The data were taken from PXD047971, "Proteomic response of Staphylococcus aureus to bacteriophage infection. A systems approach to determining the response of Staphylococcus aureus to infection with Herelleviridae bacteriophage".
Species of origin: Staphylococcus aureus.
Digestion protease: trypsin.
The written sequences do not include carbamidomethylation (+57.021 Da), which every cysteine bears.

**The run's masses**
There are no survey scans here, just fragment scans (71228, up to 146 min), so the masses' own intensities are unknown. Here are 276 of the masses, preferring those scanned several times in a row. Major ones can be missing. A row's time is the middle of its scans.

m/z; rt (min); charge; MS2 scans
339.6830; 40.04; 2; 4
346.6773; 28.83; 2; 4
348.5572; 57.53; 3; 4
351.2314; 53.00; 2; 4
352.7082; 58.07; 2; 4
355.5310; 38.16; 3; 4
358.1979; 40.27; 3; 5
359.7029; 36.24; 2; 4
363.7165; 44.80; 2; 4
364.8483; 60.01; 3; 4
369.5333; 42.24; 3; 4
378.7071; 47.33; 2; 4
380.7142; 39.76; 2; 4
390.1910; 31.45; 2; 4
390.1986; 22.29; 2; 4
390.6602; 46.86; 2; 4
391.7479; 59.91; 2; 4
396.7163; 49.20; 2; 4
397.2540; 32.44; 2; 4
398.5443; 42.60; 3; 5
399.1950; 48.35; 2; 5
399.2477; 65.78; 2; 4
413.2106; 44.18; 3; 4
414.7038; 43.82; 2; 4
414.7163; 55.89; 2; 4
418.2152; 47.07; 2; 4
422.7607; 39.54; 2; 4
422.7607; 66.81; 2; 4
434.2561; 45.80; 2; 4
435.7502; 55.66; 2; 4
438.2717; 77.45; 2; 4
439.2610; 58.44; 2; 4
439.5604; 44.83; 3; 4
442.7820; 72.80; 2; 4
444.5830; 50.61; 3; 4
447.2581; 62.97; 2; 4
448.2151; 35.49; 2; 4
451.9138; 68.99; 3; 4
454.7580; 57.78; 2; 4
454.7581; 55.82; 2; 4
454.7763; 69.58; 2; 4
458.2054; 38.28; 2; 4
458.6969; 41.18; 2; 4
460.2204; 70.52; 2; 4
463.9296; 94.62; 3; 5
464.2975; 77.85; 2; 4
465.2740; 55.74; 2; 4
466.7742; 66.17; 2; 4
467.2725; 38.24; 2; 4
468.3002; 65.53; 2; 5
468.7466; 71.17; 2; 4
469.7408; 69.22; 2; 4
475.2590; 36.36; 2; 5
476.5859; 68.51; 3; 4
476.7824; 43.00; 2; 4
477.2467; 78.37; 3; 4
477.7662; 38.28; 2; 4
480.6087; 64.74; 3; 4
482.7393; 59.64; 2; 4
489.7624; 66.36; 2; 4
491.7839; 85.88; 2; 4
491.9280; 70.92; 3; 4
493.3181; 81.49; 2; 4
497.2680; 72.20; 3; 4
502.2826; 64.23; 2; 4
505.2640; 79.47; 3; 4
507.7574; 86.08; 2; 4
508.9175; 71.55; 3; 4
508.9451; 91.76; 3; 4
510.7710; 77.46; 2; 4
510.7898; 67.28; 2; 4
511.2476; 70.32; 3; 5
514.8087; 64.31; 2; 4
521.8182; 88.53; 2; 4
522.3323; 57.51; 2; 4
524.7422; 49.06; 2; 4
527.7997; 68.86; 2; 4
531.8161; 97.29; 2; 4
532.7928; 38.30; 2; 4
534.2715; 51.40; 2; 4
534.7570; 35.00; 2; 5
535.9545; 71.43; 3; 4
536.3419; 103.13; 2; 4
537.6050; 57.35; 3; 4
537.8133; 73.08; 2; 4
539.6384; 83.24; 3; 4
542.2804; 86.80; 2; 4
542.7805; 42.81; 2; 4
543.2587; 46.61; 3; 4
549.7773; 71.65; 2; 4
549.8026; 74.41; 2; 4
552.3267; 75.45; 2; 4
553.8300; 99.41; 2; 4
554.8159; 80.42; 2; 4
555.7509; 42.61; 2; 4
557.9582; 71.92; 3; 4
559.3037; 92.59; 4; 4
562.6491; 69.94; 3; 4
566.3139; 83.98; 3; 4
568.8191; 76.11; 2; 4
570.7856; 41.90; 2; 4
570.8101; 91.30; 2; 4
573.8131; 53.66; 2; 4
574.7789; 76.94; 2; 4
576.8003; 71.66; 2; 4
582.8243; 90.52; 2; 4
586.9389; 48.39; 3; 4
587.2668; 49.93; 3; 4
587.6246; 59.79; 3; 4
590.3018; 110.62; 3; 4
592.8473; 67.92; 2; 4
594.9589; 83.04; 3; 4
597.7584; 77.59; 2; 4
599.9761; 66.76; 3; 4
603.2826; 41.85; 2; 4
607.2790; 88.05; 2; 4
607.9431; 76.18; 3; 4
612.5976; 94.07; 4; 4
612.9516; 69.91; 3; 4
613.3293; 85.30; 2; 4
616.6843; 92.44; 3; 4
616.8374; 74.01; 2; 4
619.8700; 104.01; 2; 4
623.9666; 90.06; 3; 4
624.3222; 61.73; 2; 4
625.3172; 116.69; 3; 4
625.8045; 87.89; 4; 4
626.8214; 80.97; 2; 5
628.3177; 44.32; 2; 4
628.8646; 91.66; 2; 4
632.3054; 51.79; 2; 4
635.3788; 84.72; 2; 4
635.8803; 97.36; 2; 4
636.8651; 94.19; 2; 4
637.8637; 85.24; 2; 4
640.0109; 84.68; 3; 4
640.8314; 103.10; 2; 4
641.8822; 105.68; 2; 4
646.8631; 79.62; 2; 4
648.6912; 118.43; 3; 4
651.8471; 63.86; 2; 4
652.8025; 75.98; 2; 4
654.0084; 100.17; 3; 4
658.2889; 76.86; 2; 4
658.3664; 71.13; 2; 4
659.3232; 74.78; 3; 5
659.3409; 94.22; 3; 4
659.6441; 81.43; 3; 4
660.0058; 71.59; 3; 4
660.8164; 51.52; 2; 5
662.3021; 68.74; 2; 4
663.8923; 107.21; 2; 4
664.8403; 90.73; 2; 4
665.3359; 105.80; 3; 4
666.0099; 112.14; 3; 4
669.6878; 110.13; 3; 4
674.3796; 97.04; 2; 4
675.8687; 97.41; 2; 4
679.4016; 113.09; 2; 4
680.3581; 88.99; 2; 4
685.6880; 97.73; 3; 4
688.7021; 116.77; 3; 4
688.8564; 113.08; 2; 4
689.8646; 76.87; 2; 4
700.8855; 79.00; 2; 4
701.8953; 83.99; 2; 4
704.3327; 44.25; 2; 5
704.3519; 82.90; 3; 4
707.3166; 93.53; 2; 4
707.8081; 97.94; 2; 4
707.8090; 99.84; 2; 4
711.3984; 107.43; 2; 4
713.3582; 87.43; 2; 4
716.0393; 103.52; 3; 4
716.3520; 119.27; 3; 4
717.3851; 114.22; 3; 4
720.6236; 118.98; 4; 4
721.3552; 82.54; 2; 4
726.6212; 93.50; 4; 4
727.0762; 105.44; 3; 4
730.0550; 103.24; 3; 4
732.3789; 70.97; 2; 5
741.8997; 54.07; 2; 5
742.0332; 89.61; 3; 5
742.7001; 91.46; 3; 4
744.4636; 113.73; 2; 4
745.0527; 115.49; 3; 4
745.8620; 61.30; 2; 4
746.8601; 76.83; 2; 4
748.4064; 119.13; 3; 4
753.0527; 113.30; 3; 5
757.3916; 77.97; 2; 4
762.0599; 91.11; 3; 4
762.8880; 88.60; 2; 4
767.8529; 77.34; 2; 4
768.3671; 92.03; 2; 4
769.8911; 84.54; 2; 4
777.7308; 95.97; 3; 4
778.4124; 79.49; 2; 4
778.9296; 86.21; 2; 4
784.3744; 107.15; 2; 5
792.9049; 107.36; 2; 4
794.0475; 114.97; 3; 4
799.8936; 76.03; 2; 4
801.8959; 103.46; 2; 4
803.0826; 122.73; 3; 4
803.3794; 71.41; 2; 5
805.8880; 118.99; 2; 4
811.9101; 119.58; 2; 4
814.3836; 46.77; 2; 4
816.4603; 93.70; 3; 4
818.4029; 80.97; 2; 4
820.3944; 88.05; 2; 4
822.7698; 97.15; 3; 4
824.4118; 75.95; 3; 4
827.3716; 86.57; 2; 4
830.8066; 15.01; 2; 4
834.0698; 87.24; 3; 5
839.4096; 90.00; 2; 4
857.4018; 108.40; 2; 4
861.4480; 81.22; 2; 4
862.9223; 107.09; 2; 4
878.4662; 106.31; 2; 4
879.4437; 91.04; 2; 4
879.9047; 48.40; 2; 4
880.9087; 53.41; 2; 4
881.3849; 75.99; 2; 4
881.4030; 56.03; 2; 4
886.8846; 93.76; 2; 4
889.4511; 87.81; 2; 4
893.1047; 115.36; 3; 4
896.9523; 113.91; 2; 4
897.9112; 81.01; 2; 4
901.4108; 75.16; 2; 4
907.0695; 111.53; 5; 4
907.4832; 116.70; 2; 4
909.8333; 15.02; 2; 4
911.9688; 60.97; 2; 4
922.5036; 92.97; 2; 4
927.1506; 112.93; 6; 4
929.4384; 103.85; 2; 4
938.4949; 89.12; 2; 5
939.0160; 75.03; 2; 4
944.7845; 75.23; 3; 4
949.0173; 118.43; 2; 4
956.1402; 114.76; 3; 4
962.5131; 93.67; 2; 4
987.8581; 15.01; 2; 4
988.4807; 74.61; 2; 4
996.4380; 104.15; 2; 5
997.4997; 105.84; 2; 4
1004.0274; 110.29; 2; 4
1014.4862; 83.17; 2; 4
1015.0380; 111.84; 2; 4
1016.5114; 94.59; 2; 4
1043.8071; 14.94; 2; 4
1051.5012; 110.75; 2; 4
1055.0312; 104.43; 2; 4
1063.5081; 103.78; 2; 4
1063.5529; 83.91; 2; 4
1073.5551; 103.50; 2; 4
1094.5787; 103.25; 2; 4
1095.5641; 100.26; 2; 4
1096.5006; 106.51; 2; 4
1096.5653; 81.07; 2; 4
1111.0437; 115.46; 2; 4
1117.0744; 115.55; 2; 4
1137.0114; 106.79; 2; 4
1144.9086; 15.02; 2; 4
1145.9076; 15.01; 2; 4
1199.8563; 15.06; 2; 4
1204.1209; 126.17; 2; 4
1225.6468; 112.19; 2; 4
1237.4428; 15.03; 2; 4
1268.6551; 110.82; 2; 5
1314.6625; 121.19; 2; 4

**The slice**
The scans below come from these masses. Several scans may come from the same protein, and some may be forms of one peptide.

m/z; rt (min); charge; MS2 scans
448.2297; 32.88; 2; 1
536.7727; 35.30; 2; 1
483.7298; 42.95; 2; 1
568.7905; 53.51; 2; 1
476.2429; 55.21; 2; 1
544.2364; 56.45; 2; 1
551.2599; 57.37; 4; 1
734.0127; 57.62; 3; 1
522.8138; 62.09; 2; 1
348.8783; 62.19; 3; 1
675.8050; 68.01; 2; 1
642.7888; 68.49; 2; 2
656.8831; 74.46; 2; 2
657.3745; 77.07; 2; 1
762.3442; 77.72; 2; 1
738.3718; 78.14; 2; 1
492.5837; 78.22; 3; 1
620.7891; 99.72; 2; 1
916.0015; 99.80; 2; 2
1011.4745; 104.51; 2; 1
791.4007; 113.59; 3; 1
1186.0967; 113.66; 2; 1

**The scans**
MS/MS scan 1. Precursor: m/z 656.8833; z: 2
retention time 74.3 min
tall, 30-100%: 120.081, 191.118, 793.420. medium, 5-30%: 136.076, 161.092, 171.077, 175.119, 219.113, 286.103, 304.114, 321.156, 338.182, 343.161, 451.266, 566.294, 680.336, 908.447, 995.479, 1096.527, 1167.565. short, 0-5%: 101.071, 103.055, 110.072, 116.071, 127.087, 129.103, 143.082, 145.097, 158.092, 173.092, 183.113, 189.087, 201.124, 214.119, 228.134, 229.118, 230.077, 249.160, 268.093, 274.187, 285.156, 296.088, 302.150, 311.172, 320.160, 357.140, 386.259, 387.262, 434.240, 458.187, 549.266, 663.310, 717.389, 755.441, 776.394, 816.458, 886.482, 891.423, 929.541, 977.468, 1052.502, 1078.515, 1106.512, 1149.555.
Match: INGVIVLTEAQR, probable, 90%
Peak labels:
y1 175.119
y1-NH3 158.092
y8 929.541
b3 285.156
b2 228.134
y7 816.458
y6 717.389
Q immonium 101.071
Probable co-eluting peptide: FATSDLNDLYR, 2+, precursor 657.82. Ions: b2 219.113, b3 320.160, y2 338.182, y3 451.266, y4 566.294, y5 680.336, y6 793.420, y7 908.447, y8 995.479, y9 1096.527, y10 1167.565

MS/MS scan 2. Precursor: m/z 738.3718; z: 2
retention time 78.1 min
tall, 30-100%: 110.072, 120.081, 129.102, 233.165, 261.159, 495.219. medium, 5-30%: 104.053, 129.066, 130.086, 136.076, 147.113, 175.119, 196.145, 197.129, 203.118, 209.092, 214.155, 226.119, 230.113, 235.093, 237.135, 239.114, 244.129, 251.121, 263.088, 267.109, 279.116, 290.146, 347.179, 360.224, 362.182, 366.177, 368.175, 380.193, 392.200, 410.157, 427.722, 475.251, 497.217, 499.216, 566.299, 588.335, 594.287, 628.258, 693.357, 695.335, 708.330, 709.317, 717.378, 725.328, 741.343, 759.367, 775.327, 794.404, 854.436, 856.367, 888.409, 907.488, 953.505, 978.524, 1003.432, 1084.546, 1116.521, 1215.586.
Match: IFMMVHELDVNK, secure, 99%
Peak labels:
b2 261.159
a2 233.165
F immonium 120.081
y1-H2O 129.102
H immonium 110.072
HELD internal 495.219
b3 392.200
y1 147.113
HE internal 267.109
y7 854.436
y1-NH3 130.086
FM internal 279.116
y3 360.224
y6 717.378
y5 588.335
y2-NH3 244.129
VH internal 237.135
FM-CO internal 251.121
MM internal 263.088
VHE internal 366.177
MVHE internal 497.217
y4 475.251
y7²⁺ 427.722
HEL-H2O internal 362.182
M immonium 104.053
FMM internal 410.157
b7 888.409
y8 953.505
MVH internal 368.175
b9 1116.521
HEL internal 380.193
MMVH internal 499.216
y9 1084.546
HE-CO internal 239.114
b10 1215.586
MM-CO internal 235.093
b6 759.367

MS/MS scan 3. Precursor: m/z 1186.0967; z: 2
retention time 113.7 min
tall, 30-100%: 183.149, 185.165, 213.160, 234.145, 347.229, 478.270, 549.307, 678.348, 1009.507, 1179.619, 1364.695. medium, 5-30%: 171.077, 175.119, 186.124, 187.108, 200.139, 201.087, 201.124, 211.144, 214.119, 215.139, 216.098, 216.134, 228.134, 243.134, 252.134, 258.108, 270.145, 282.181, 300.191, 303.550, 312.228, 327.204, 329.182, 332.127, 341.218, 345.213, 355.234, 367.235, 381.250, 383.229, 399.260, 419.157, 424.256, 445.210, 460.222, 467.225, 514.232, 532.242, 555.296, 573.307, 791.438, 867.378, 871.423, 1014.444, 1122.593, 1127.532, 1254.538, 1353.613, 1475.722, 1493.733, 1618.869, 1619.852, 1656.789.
Match: LVVSTSQYEGQGLSMIEAMISK, secure, 99%
Peak labels:
b2 213.160
a2 185.165
y2 234.145
y6 678.348
y5 549.307
y11 1179.619
y3 347.229
y9 1009.507
y13 1364.695
y4 478.270
y7 791.438
y14 1493.733
SQ internal 216.098
y15 1656.789
b3 312.228
MIEA internal 445.210
b4-H2O 381.250
LS internal 201.124
IE-CO internal 215.139
EAM internal 332.127
y2-H2O 216.134
IE internal 243.134
VS internal 187.108
b4 399.260
y14-H2O 1475.722
EA internal 201.087
y10 1122.593

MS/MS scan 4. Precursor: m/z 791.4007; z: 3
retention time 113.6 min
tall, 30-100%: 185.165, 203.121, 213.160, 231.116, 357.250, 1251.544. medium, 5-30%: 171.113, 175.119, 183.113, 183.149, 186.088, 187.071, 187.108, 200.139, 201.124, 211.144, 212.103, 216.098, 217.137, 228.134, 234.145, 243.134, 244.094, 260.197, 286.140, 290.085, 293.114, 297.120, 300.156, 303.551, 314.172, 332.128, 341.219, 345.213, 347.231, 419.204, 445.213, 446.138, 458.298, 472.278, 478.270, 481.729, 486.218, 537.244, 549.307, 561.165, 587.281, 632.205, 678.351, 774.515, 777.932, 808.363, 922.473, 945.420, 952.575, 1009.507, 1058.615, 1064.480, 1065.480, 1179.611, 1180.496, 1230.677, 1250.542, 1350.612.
Match: LVVSTSQYEGQGLSMIEAMISK selected as M+1, probable, 90%
Peak labels:
b2 213.160
a2 185.165
y9 1009.507
y2 234.145
y6 678.351
y5 549.307
y3 347.231
y8 922.473
y11 1179.611
y4 478.270

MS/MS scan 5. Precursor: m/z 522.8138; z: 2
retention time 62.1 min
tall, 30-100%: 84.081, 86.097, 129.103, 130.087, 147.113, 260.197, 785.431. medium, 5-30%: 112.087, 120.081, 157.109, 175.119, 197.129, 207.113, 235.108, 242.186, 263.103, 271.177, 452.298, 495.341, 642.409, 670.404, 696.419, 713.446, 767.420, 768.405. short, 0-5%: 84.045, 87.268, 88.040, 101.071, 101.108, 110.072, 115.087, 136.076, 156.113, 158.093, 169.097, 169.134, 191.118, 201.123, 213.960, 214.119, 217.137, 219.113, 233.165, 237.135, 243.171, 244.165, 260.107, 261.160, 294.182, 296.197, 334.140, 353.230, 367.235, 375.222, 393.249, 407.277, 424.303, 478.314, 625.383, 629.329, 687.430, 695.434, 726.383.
Match: RPVVAFDIK, secure, 99%
Peak labels:
b7 785.431
y1 147.113
L/I immonium 86.097
y1-NH3 130.087
y1-H2O 129.103
K-NH3 immonium 84.081
y2 260.197
F immonium 120.081
b7-NH3 768.405
b4 452.298
b6 670.404
FD-CO internal 235.108
a6 642.409
y2-H2O 242.186
FD internal 263.103
R-NH3 immonium 112.087
b7-H2O 767.420
PV internal 197.129
a4 424.303
AFD internal 334.140
D immonium 88.040
b2-NH3 237.135
PV-CO internal 169.134
b3 353.230
PVV internal 296.197
y3 375.222
K immonium 101.108
AF internal 219.113
y2-NH3 243.171
AF-CO internal 191.118
PVVA internal 367.235
PVVAFD internal 629.329

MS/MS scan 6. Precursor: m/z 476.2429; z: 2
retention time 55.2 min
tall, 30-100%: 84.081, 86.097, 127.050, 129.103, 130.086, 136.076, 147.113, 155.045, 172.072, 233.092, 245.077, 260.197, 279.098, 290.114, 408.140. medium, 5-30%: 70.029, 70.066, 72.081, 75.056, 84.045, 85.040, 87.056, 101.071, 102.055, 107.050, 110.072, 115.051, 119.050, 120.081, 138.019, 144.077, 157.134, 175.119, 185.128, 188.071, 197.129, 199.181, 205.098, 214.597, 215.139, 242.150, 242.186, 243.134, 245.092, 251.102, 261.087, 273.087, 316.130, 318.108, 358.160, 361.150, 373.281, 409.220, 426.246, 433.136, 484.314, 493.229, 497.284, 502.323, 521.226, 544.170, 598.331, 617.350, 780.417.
Match: GNYDEIIK, secure, 99%
Peak labels:
L/I immonium 86.097
y1 147.113
Y immonium 136.076
y1-NH3 130.086
K-NH3 immonium 84.081
y2 260.197
y1-H2O 129.103
b2-NH3 155.045
YDE internal 408.140
DE internal 245.077
b2 172.072
YD internal 279.098
DEI internal 358.160
y5 617.350
y4 502.323
EI internal 243.134
EI-CO internal 215.139
b4-NH3 433.136
y3 373.281
YD-CO internal 251.102
YDEI internal 521.226
b3-NH3 318.108
y4-H2O 484.314
E-H2O immonium 84.045
y2-H2O 242.186
a2 144.077
N immonium 87.056
E immonium 102.055
y6 780.417

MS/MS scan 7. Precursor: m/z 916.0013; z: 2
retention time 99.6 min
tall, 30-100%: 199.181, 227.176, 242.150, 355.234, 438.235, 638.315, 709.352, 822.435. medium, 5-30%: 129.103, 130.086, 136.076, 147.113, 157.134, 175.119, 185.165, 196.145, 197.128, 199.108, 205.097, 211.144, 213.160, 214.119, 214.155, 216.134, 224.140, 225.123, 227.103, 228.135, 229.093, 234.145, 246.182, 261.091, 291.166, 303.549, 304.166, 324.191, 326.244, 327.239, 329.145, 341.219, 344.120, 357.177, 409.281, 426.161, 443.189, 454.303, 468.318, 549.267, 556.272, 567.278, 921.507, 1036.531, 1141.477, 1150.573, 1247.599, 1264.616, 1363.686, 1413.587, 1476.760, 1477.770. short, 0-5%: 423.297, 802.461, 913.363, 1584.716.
Match: ILQLVNNDVLAAEFGSK, secure, 99%
Peak labels:
b3 355.234
LQ internal 242.150
y4 438.235
y7 709.352
a2 199.181
y6 638.315
y8 822.435
b2 227.176
y5 567.278
y12 1264.616
LQ-CO internal 214.155
y3 291.166
FG internal 205.097
y1-H2O 129.103
y1 147.113
b4 468.318
y9 921.507
NND internal 344.120
y2 234.145
y13 1363.686
QLV internal 341.219
y11 1150.573
y10 1036.531
LV internal 213.160
VNND internal 443.189
NN internal 229.093
LV-CO internal 185.165
y1-NH3 130.086
y5-H2O 549.267
LQLV internal 454.303
NDV internal 329.145
y12-NH3 1247.599
y2-H2O 216.134
y14 iso1 1477.770
y14 1476.760
a3 327.239
VN internal 214.119

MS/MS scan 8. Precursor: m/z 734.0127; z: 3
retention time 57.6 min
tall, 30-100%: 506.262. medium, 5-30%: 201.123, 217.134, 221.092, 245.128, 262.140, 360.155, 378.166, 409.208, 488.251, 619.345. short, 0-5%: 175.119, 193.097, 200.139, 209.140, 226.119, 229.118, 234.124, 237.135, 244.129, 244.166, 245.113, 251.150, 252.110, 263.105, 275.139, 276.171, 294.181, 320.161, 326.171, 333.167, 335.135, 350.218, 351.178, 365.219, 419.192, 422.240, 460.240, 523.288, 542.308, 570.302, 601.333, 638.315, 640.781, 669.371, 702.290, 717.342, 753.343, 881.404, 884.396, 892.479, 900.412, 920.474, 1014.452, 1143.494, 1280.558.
Match: YGVIHVNHHENFDDTGAFK, secure, 99%
Peak labels:
y5-NH3 506.262
b2 221.092
y2 294.181
y5 523.288
b3 320.161
IH internal 251.150
y9 1014.452
y10 1143.494
y6 638.315
b5 570.302
b8 920.474
y11 1280.558
HV internal 237.135
HV-CO internal 209.140
y4 422.240
y15²⁺ 884.396
b6 669.371
y8 900.412
y7 753.343
VIH internal 350.218
HVN internal 351.178
FD internal 263.105
a2 193.097
y2-H2O 276.171
a5 542.308
y11²⁺ 640.781
NH internal 252.110
y3 365.219
a8 892.479

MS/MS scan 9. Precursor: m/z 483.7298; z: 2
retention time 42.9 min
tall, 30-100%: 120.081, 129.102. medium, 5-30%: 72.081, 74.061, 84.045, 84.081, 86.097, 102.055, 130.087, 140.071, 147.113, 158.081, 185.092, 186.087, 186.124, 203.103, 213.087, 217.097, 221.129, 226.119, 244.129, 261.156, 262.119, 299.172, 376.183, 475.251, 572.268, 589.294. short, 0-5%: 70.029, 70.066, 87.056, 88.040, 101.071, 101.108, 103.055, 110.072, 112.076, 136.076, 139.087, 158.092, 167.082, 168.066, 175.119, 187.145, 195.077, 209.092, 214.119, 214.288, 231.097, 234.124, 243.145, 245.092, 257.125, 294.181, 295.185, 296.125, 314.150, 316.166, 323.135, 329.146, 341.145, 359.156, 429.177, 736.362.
Match: ETFNVDNK, secure, 99%
Peak labels:
F immonium 120.081
y1-H2O 129.102
y2 261.156
K-NH3 immonium 84.081
y1 147.113
FN internal 262.119
y3 376.183
E-H2O immonium 84.045
y4 475.251
y1-NH3 130.087
y2-NH3 244.129
b2-H2O 213.087
a2 203.103
y5 589.294
a1 102.055
NV-CO internal 186.124
T immonium 74.061
V immonium 72.081
y5-NH3 572.268
NV internal 214.119
N immonium 87.056
y3-NH3 359.156
b2 231.097
y2-H2O 243.145
NVD internal 329.146
y6 736.362
FN-CO internal 234.124
D immonium 88.040
K immonium 101.108

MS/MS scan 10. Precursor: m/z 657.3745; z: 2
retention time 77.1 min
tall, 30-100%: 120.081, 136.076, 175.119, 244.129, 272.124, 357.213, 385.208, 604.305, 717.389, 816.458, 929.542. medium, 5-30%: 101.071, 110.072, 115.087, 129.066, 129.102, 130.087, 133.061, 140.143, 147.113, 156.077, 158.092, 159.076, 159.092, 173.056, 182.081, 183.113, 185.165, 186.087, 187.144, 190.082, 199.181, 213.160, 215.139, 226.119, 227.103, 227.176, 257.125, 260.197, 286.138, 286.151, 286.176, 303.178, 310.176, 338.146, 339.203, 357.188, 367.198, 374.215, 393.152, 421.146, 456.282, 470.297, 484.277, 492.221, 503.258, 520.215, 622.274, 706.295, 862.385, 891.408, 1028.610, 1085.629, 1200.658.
Compared with scan 1, this peptide measures about 0.98 Da heavier. Recurring here: scan 1's y1, y6, y7 and y8. Moved by the same mass: that scan's b3 to 286.138.
Match: IN[+0.9840]GVIVLTEAQR, secure, 99%
Peak labels:
y7 816.458
y8 929.542
N[+0.9840]GV internal 272.124
y6 717.389
a4 357.213
y5 604.305
y1 175.119
b4 385.208
y11 1200.658
y3 374.215
y2 303.178
Q immonium 101.071
y10 1085.629
y2-NH3 286.151
y4 503.258
y1-NH3 158.092
y3-NH3 357.188
b4-H2O 367.198
y9 1028.610
b3 286.138

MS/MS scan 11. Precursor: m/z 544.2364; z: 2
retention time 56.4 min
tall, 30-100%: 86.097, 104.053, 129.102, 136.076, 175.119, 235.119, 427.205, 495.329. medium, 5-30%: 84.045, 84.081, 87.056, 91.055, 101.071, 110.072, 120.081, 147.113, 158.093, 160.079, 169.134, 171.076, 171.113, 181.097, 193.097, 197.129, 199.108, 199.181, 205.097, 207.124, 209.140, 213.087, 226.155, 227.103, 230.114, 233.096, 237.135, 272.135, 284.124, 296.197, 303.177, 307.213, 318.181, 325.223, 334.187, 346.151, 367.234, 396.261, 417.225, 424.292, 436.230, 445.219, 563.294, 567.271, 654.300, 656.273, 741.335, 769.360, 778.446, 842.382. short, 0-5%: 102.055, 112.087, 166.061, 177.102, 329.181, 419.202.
Match: GGMTSSMFNR, secure, 99%
Peak labels:
M immonium 104.053
y1 175.119
F immonium 120.081
y6 741.335
y5 654.300
y7 842.382
y3 436.230
y4 567.271
y2-NH3 272.135
y1-NH3 158.093
a2 87.056
R-NH3 immonium 112.087
y3-NH3 419.202

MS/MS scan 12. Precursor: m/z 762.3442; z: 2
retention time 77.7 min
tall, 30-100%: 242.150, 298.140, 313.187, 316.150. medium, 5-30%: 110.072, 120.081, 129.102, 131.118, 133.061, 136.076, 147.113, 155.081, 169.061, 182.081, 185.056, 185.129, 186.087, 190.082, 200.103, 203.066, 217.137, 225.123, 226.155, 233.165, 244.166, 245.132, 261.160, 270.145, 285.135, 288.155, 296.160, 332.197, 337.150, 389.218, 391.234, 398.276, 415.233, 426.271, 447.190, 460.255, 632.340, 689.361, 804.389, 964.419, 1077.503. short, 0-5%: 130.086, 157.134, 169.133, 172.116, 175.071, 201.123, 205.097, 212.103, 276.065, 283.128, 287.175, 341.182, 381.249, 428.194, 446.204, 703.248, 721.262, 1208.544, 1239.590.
Match: DSIMICDGPGSFPK, secure, 99%
Peak labels:
b3-H2O 298.140
b3 316.150
F immonium 120.081
y2 244.166
y7 689.361
y9 964.419
y3 391.234
y1-H2O 129.102
y1 147.113
b2 203.066
y6 632.340
y10 1077.503
y8 804.389
b4 447.190
y4-H2O 460.255
y2-H2O 226.155
a3 288.155
b2-H2O 185.056
y11 1208.544
a2 175.071
y1-NH3 130.086
GPG internal 212.103

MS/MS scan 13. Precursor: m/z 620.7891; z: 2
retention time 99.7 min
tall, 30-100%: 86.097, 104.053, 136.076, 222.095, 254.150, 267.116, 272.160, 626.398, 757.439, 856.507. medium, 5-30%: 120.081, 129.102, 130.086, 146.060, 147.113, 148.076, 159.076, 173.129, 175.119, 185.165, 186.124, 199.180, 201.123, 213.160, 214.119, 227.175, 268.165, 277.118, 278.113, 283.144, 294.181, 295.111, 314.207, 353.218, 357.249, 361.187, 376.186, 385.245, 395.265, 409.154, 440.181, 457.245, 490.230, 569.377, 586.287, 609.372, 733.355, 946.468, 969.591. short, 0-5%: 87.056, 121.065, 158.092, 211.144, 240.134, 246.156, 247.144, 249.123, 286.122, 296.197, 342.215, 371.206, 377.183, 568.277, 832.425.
Match: MYNVFEYFK, secure, 99%
Peak labels:
a2 267.116
Y immonium 136.076
M immonium 104.053
y2 294.181
F immonium 120.081
y3 457.245
y1 147.113
y1-H2O 129.102
y5 733.355
FEY internal 440.181
b2 295.111
y1-NH3 130.086
b3 409.154
y4 586.287
NVF internal 361.187
NVFE internal 490.230
y7 946.468
VFE internal 376.186
N immonium 87.056
YNV internal 377.183
y4-H2O 568.277
y6 832.425
Probable co-eluting peptide: ASILVMGPLLAR, 2+, precursor 620.88. Ions: b2 159.076, y1 175.119, y2 246.156, b3 272.160, b4 385.245, y5 569.377, y6 626.398, y7 757.439, y8 856.507, y9 969.591

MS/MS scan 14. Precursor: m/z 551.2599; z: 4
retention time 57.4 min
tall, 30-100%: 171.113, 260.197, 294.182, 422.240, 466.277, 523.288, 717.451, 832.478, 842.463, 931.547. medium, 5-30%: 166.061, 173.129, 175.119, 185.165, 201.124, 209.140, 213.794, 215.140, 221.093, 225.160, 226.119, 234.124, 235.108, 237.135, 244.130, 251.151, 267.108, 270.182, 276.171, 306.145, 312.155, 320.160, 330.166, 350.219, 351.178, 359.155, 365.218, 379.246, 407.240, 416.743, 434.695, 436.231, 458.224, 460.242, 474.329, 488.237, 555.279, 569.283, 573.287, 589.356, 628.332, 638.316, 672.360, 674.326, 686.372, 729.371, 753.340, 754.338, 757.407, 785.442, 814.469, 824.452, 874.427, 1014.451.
Match: YGVIHVNHHENFDDTGAFK selected as M+2, favoured, 70% / YGVIHVN[+0.9840]HHENFDDTGAFK selected as M+1, outside chance, 30%
Peak labels for the first candidate:
y2 294.182
y4 422.240
y5 523.288
b2 221.093
y6 638.316
y7 iso1 754.338
y7 753.340
y2-H2O 276.171
y3 365.218
y9 1014.451
b3 320.160

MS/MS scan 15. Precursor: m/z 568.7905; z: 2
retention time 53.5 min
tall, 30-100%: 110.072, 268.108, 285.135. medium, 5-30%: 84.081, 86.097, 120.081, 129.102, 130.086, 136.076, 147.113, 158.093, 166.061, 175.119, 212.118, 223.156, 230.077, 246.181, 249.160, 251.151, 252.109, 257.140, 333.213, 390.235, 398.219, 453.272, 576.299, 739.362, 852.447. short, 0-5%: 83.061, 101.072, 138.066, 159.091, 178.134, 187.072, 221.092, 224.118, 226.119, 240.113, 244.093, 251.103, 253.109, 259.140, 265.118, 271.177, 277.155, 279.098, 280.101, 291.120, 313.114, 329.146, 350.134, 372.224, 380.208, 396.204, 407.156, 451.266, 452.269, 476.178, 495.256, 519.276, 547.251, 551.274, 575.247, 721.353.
Match: FHIYGEGSVK, secure, 99%
Peak labels:
b2 285.135
H immonium 110.072
a2 257.140
y7 739.362
y1 147.113
b3 398.219
HI-CO internal 223.156
K-NH3 immonium 84.081
y1-NH3 130.086
L/I immonium 86.097
y1-H2O 129.102
Y immonium 136.076
y8 852.447
y4 390.235
y6 576.299
F immonium 120.081
HI internal 251.151
y2 246.181
y3 333.213
IY-CO internal 249.160
GE internal 187.072
GEG internal 244.093
y9²⁺ 495.256
YGE internal 350.134
y4-H2O 372.224
YGEG internal 407.156
b3-H2O 380.208
IY internal 277.155
y7-H2O 721.353
y5 519.276
YG internal 221.092

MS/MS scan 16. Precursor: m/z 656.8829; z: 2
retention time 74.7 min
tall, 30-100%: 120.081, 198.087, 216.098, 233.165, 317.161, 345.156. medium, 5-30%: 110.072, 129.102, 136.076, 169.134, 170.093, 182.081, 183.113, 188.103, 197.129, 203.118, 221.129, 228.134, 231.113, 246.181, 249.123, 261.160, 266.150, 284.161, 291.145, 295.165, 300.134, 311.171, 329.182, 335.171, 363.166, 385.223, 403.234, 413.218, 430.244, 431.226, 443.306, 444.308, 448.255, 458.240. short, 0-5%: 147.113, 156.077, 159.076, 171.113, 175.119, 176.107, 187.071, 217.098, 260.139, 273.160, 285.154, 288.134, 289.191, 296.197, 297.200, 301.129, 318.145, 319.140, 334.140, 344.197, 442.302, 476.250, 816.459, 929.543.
The same precursor as scan 1 and at about the same time. The peaks in common include scan 1's b2, b3, y1, y7 and y8.
Match: INGVIVLTEAQR, probable, 90%
Peak labels:
b2 228.134
y8 929.543
b3 285.154
y1 175.119
y7 816.459

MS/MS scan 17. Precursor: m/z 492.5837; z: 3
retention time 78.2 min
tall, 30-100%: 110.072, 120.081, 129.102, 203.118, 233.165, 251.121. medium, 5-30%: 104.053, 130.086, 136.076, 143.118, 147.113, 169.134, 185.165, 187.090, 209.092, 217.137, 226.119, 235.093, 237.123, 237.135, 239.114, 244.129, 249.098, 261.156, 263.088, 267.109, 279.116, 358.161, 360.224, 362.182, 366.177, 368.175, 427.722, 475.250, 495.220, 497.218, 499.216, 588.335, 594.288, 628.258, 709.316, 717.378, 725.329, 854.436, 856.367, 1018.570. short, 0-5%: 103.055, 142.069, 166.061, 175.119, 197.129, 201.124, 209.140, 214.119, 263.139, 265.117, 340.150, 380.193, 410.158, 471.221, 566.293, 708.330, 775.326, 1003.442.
The same neutral mass as scan 2, at another charge and at about the same time. Shared peaks include that scan's b2, y1, y3, y4, y5, y6, y7 and y7²⁺.
Match: IFMMVHELDVNK, secure, 99%
Peak labels:
F immonium 120.081
y1-H2O 129.102
H immonium 110.072
a2 233.165
HELD internal 495.220
b2 261.156
y1 147.113
y1-NH3 130.086
y7 854.436
M immonium 104.053
y2-NH3 244.129
y7²⁺ 427.722
y3 360.224
VHE internal 366.177
y6 717.378
y5 588.335
MVH internal 368.175
HEL-H2O internal 362.182
y4 475.250
MVHE internal 497.218
MMVH internal 499.216
ELD internal 358.161
HEL internal 380.193
ELD-H2O internal 340.150
FMM internal 410.158

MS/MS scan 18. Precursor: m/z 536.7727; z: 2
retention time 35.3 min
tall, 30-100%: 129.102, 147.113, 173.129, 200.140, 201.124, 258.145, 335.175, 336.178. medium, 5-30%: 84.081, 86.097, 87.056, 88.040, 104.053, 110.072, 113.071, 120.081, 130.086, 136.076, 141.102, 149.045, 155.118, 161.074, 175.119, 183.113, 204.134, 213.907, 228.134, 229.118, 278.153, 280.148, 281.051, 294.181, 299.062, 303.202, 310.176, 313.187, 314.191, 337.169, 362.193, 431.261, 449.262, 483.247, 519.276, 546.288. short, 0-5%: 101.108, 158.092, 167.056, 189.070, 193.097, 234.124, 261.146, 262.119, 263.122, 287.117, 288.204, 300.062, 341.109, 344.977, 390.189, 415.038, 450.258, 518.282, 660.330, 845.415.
Match: NINANN[+0.9840]GAVGK, secure, 98%
Peak labels:
y1 147.113
y1-H2O 129.102
a2 200.140
y1-NH3 130.086
K-NH3 immonium 84.081
L/I immonium 86.097
y2 204.134
b2 228.134
a1 87.056
y5 431.261
y6 546.288
y3 303.202
y9 845.415
K immonium 101.108
y7 660.330

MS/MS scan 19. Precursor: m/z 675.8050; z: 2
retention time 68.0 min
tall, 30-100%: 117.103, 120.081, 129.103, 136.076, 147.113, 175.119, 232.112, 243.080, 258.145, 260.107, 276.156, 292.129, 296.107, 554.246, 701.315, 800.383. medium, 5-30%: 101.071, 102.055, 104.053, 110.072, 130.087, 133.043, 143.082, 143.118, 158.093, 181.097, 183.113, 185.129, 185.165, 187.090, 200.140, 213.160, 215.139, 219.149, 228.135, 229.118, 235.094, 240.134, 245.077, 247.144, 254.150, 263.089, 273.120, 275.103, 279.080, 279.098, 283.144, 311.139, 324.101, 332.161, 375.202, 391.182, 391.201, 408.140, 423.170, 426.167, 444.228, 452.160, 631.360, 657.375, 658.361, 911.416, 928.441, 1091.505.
Match: VCYQVFYDEK, secure, 99%
Peak labels:
Y immonium 136.076
b2 260.107
YQ internal 292.129
y2-H2O 258.145
y2 276.156
y5 701.315
y1-H2O 129.103
CY-CO internal 296.107
y4 554.246
y1 147.113
F immonium 120.081
y6 800.383
a2 232.112
C(cam) immonium 133.043
y1-NH3 130.087
y3 391.182
CYQ internal 452.160
FYD internal 426.167
y7-NH3 911.416
CY internal 324.101
y8 1091.505
VF-CO internal 219.149
FY-CO internal 283.144
YQV internal 391.201
VF internal 247.144
Q immonium 101.071
QV internal 228.135
FY internal 311.139
YD internal 279.098
E immonium 102.055
QV-CO internal 200.140
DE internal 245.077
YDE internal 408.140
y7 928.441
b3 423.170
QVF internal 375.202

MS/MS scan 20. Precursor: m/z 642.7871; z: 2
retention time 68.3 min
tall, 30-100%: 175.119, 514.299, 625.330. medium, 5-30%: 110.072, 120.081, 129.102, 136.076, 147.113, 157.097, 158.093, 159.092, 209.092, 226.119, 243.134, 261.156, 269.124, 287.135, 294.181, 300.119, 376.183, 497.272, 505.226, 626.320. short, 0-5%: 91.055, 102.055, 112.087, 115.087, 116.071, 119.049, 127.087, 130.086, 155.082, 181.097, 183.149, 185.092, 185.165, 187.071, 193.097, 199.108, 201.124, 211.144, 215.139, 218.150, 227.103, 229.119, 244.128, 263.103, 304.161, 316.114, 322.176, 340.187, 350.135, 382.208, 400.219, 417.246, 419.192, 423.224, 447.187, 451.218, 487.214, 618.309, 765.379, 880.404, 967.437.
Match: YGPSDFIEDNK, probable, 90%
Peak labels:
Y immonium 136.076
y1-H2O 129.102
y2 261.156
F immonium 120.081
y4 505.226
y1 147.113
y3 376.183
y8 967.437
E immonium 102.055
y2-NH3 244.128
y5 618.309
y6 765.379
y1-NH3 130.086
y7 880.404
y4-H2O 487.214
a2 193.097

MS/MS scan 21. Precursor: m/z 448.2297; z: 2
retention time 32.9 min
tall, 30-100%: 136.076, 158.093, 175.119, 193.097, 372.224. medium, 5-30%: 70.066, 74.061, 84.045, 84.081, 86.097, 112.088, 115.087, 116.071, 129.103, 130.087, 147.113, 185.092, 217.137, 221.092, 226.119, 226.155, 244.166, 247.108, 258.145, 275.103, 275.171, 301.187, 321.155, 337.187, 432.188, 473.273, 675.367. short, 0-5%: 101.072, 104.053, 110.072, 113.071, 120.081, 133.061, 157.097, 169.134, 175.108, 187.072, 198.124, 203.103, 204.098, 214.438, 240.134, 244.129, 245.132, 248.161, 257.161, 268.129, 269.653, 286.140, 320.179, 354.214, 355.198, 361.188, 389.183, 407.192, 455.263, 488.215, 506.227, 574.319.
Match: GYTTTPQK, secure, 99%
Peak labels:
Y immonium 136.076
a2 193.097
y3 372.224
PQ internal 226.119
P immonium 70.066
y1-H2O 129.103
y1 147.113
K-NH3 immonium 84.081
y1-NH3 130.087
b2 221.092
y6 675.367
y4 473.273
TT-H2O internal 185.092
y2-NH3 258.145
T immonium 74.061
Q-NH3 immonium 84.045
y2 275.171
Q immonium 101.072
y2-H2O 257.161
y5 574.319
y4-H2O 455.263
PQ-CO internal 198.124
TT-CO internal 175.108
y3-H2O 354.214
b5-H2O 506.227
y3-NH3 355.198
TT internal 203.103

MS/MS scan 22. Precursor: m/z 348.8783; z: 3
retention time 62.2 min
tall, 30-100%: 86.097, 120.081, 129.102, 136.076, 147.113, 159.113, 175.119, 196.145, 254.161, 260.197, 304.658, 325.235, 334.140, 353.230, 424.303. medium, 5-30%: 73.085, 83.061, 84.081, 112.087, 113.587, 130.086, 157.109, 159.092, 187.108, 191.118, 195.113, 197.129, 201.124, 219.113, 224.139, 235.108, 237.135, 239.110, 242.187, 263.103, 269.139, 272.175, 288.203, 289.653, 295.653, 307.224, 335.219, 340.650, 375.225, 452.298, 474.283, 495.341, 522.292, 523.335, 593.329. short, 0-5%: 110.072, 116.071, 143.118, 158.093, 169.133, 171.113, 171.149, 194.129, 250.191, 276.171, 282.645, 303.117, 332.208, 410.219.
The same neutral mass as scan 5, at another charge and at about the same time. Shared peaks include that scan's b3, b4, y1, y2 and y3.
Match: RPVVAFDIK, secure, 99%
Peak labels:
b3 353.230
F immonium 120.081
y1 147.113
L/I immonium 86.097
y2 260.197
b2 254.161
a3 325.235
AFD internal 334.140
y1-H2O 129.102
a4 424.303
K-NH3 immonium 84.081
y1-NH3 130.086
b4 452.298
b3-H2O 335.219
AF-CO internal 191.118
FD internal 263.103
AF internal 219.113
R-NH3 immonium 112.087
y3 375.225
y5 593.329
y4 522.292
b2-NH3 237.135
PV internal 197.129
FD-CO internal 235.108
a5 495.341
b5 523.335
y2-H2O 242.187
VA-CO internal 143.118
PV-CO internal 169.133
VA internal 171.113

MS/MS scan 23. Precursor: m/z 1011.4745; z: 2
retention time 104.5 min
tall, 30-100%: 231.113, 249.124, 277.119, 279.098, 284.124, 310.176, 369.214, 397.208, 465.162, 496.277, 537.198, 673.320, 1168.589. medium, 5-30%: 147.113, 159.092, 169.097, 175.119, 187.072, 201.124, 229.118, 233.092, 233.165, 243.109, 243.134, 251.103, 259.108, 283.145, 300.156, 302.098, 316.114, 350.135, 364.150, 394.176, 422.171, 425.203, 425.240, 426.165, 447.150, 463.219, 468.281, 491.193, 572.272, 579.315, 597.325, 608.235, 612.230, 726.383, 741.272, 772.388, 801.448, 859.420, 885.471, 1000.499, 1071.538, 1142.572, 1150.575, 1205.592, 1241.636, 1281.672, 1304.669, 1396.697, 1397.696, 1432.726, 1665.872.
Match: EFYDADIPADIVTFDYK, secure, 99%
Peak labels:
y10 1168.589
PAD internal 284.124
a2 249.124
ADIP internal 397.208
y5 673.320
YDAD internal 465.162
y2 310.176
b2 277.119
b4-H2O 537.198
PADIV internal 496.277
y6 772.388
y4 572.272
b3-H2O 422.171
DAD internal 302.098
YDA internal 350.135
y3 425.203
b2-H2O 259.108
FYD internal 426.165
TFD internal 364.150
y1 147.113
PADIVT internal 597.325
y11 1281.672
y7 885.471
b6 741.272
y8 1000.499
ADI internal 300.156
VTFD internal 463.219
y9 1071.538
y12 iso1 1397.696
b5-H2O 608.235
y10-H2O 1150.575
y12 1396.697

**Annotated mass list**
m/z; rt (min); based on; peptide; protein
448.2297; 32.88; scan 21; GYTTTPQK; Glycosyl transferase family 1 (A0AAU8WNK0)
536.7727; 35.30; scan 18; NINANN[+0.9840]GAVGK; Glycosyl transferase family 1 (A0AAU8WNK0)
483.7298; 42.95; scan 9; ETFNVDNK; Glycosyl transferase family 1 (A0AAU8WNK0)
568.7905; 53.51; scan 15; FHIYGEGSVK; Glycosyl transferase family 1 (A0AAU8WNK0)
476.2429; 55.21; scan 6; GNYDEIIK; Glycosyl transferase family 1 (A0AAU8WNK0)
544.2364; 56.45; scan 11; GGMTSSMFNR; Glycosyl transferase family 1 (A0AAU8WNK0)
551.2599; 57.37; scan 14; YGVIHVNHHENFDDTGAFK selected as M+2 (uncertain); Glycosyl transferase family 1 (A0AAU8WNK0)
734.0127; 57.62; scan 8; YGVIHVNHHENFDDTGAFK; Glycosyl transferase family 1 (A0AAU8WNK0)
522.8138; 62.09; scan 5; RPVVAFDIK; Glycosyl transferase family 1 (A0AAU8WNK0)
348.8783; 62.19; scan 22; RPVVAFDIK; Glycosyl transferase family 1 (A0AAU8WNK0)
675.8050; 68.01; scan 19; VCYQVFYDEK; Glycosyl transferase family 1 (A0AAU8WNK0)
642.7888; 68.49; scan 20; YGPSDFIEDNK; Glycosyl transferase family 1 (A0AAU8WNK0)
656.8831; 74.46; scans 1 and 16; INGVIVLTEAQR; Glycosyl transferase family 1 (A0AAU8WNK0)
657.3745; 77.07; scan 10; IN[+0.9840]GVIVLTEAQR; Glycosyl transferase family 1 (A0AAU8WNK0)
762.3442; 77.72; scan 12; DSIMICDGPGSFPK; Glycosyl transferase family 1 (A0AAU8WNK0)
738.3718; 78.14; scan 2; IFMMVHELDVNK; Glycosyl transferase family 1 (A0AAU8WNK0)
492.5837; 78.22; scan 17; IFMMVHELDVNK; Glycosyl transferase family 1 (A0AAU8WNK0)
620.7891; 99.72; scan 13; MYNVFEYFK; Glycosyl transferase family 1 (A0AAU8WNK0)
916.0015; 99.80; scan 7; ILQLVNNDVLAAEFGSK; Glycosyl transferase family 1 (A0AAU8WNK0)
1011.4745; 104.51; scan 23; EFYDADIPADIVTFDYK; Glycosyl transferase family 1 (A0AAU8WNK0)
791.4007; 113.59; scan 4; LVVSTSQYEGQGLSMIEAMISK selected as M+1; Glycosyl transferase family 1 (A0AAU8WNK0)
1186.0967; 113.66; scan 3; LVVSTSQYEGQGLSMIEAMISK; Glycosyl transferase family 1 (A0AAU8WNK0)

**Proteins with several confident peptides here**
- Scans 1, 2, 3, 4, 5, 6, 7, 8, 9, 10, 11, 12, 13, 14, 15, 16, 17, 18, 19, 20, 21, 22 and 23: 17 peptides of Glycosyl transferase family 1 (CNH36_05185, A0AAU8WNK0). These scans cover residues 4-25, 28-52, 66-74, 155-172, 180-190, 220-233, 245-263, 276-287, 352-361, 381-388, 395-436 and 453-469 of its 493 residues.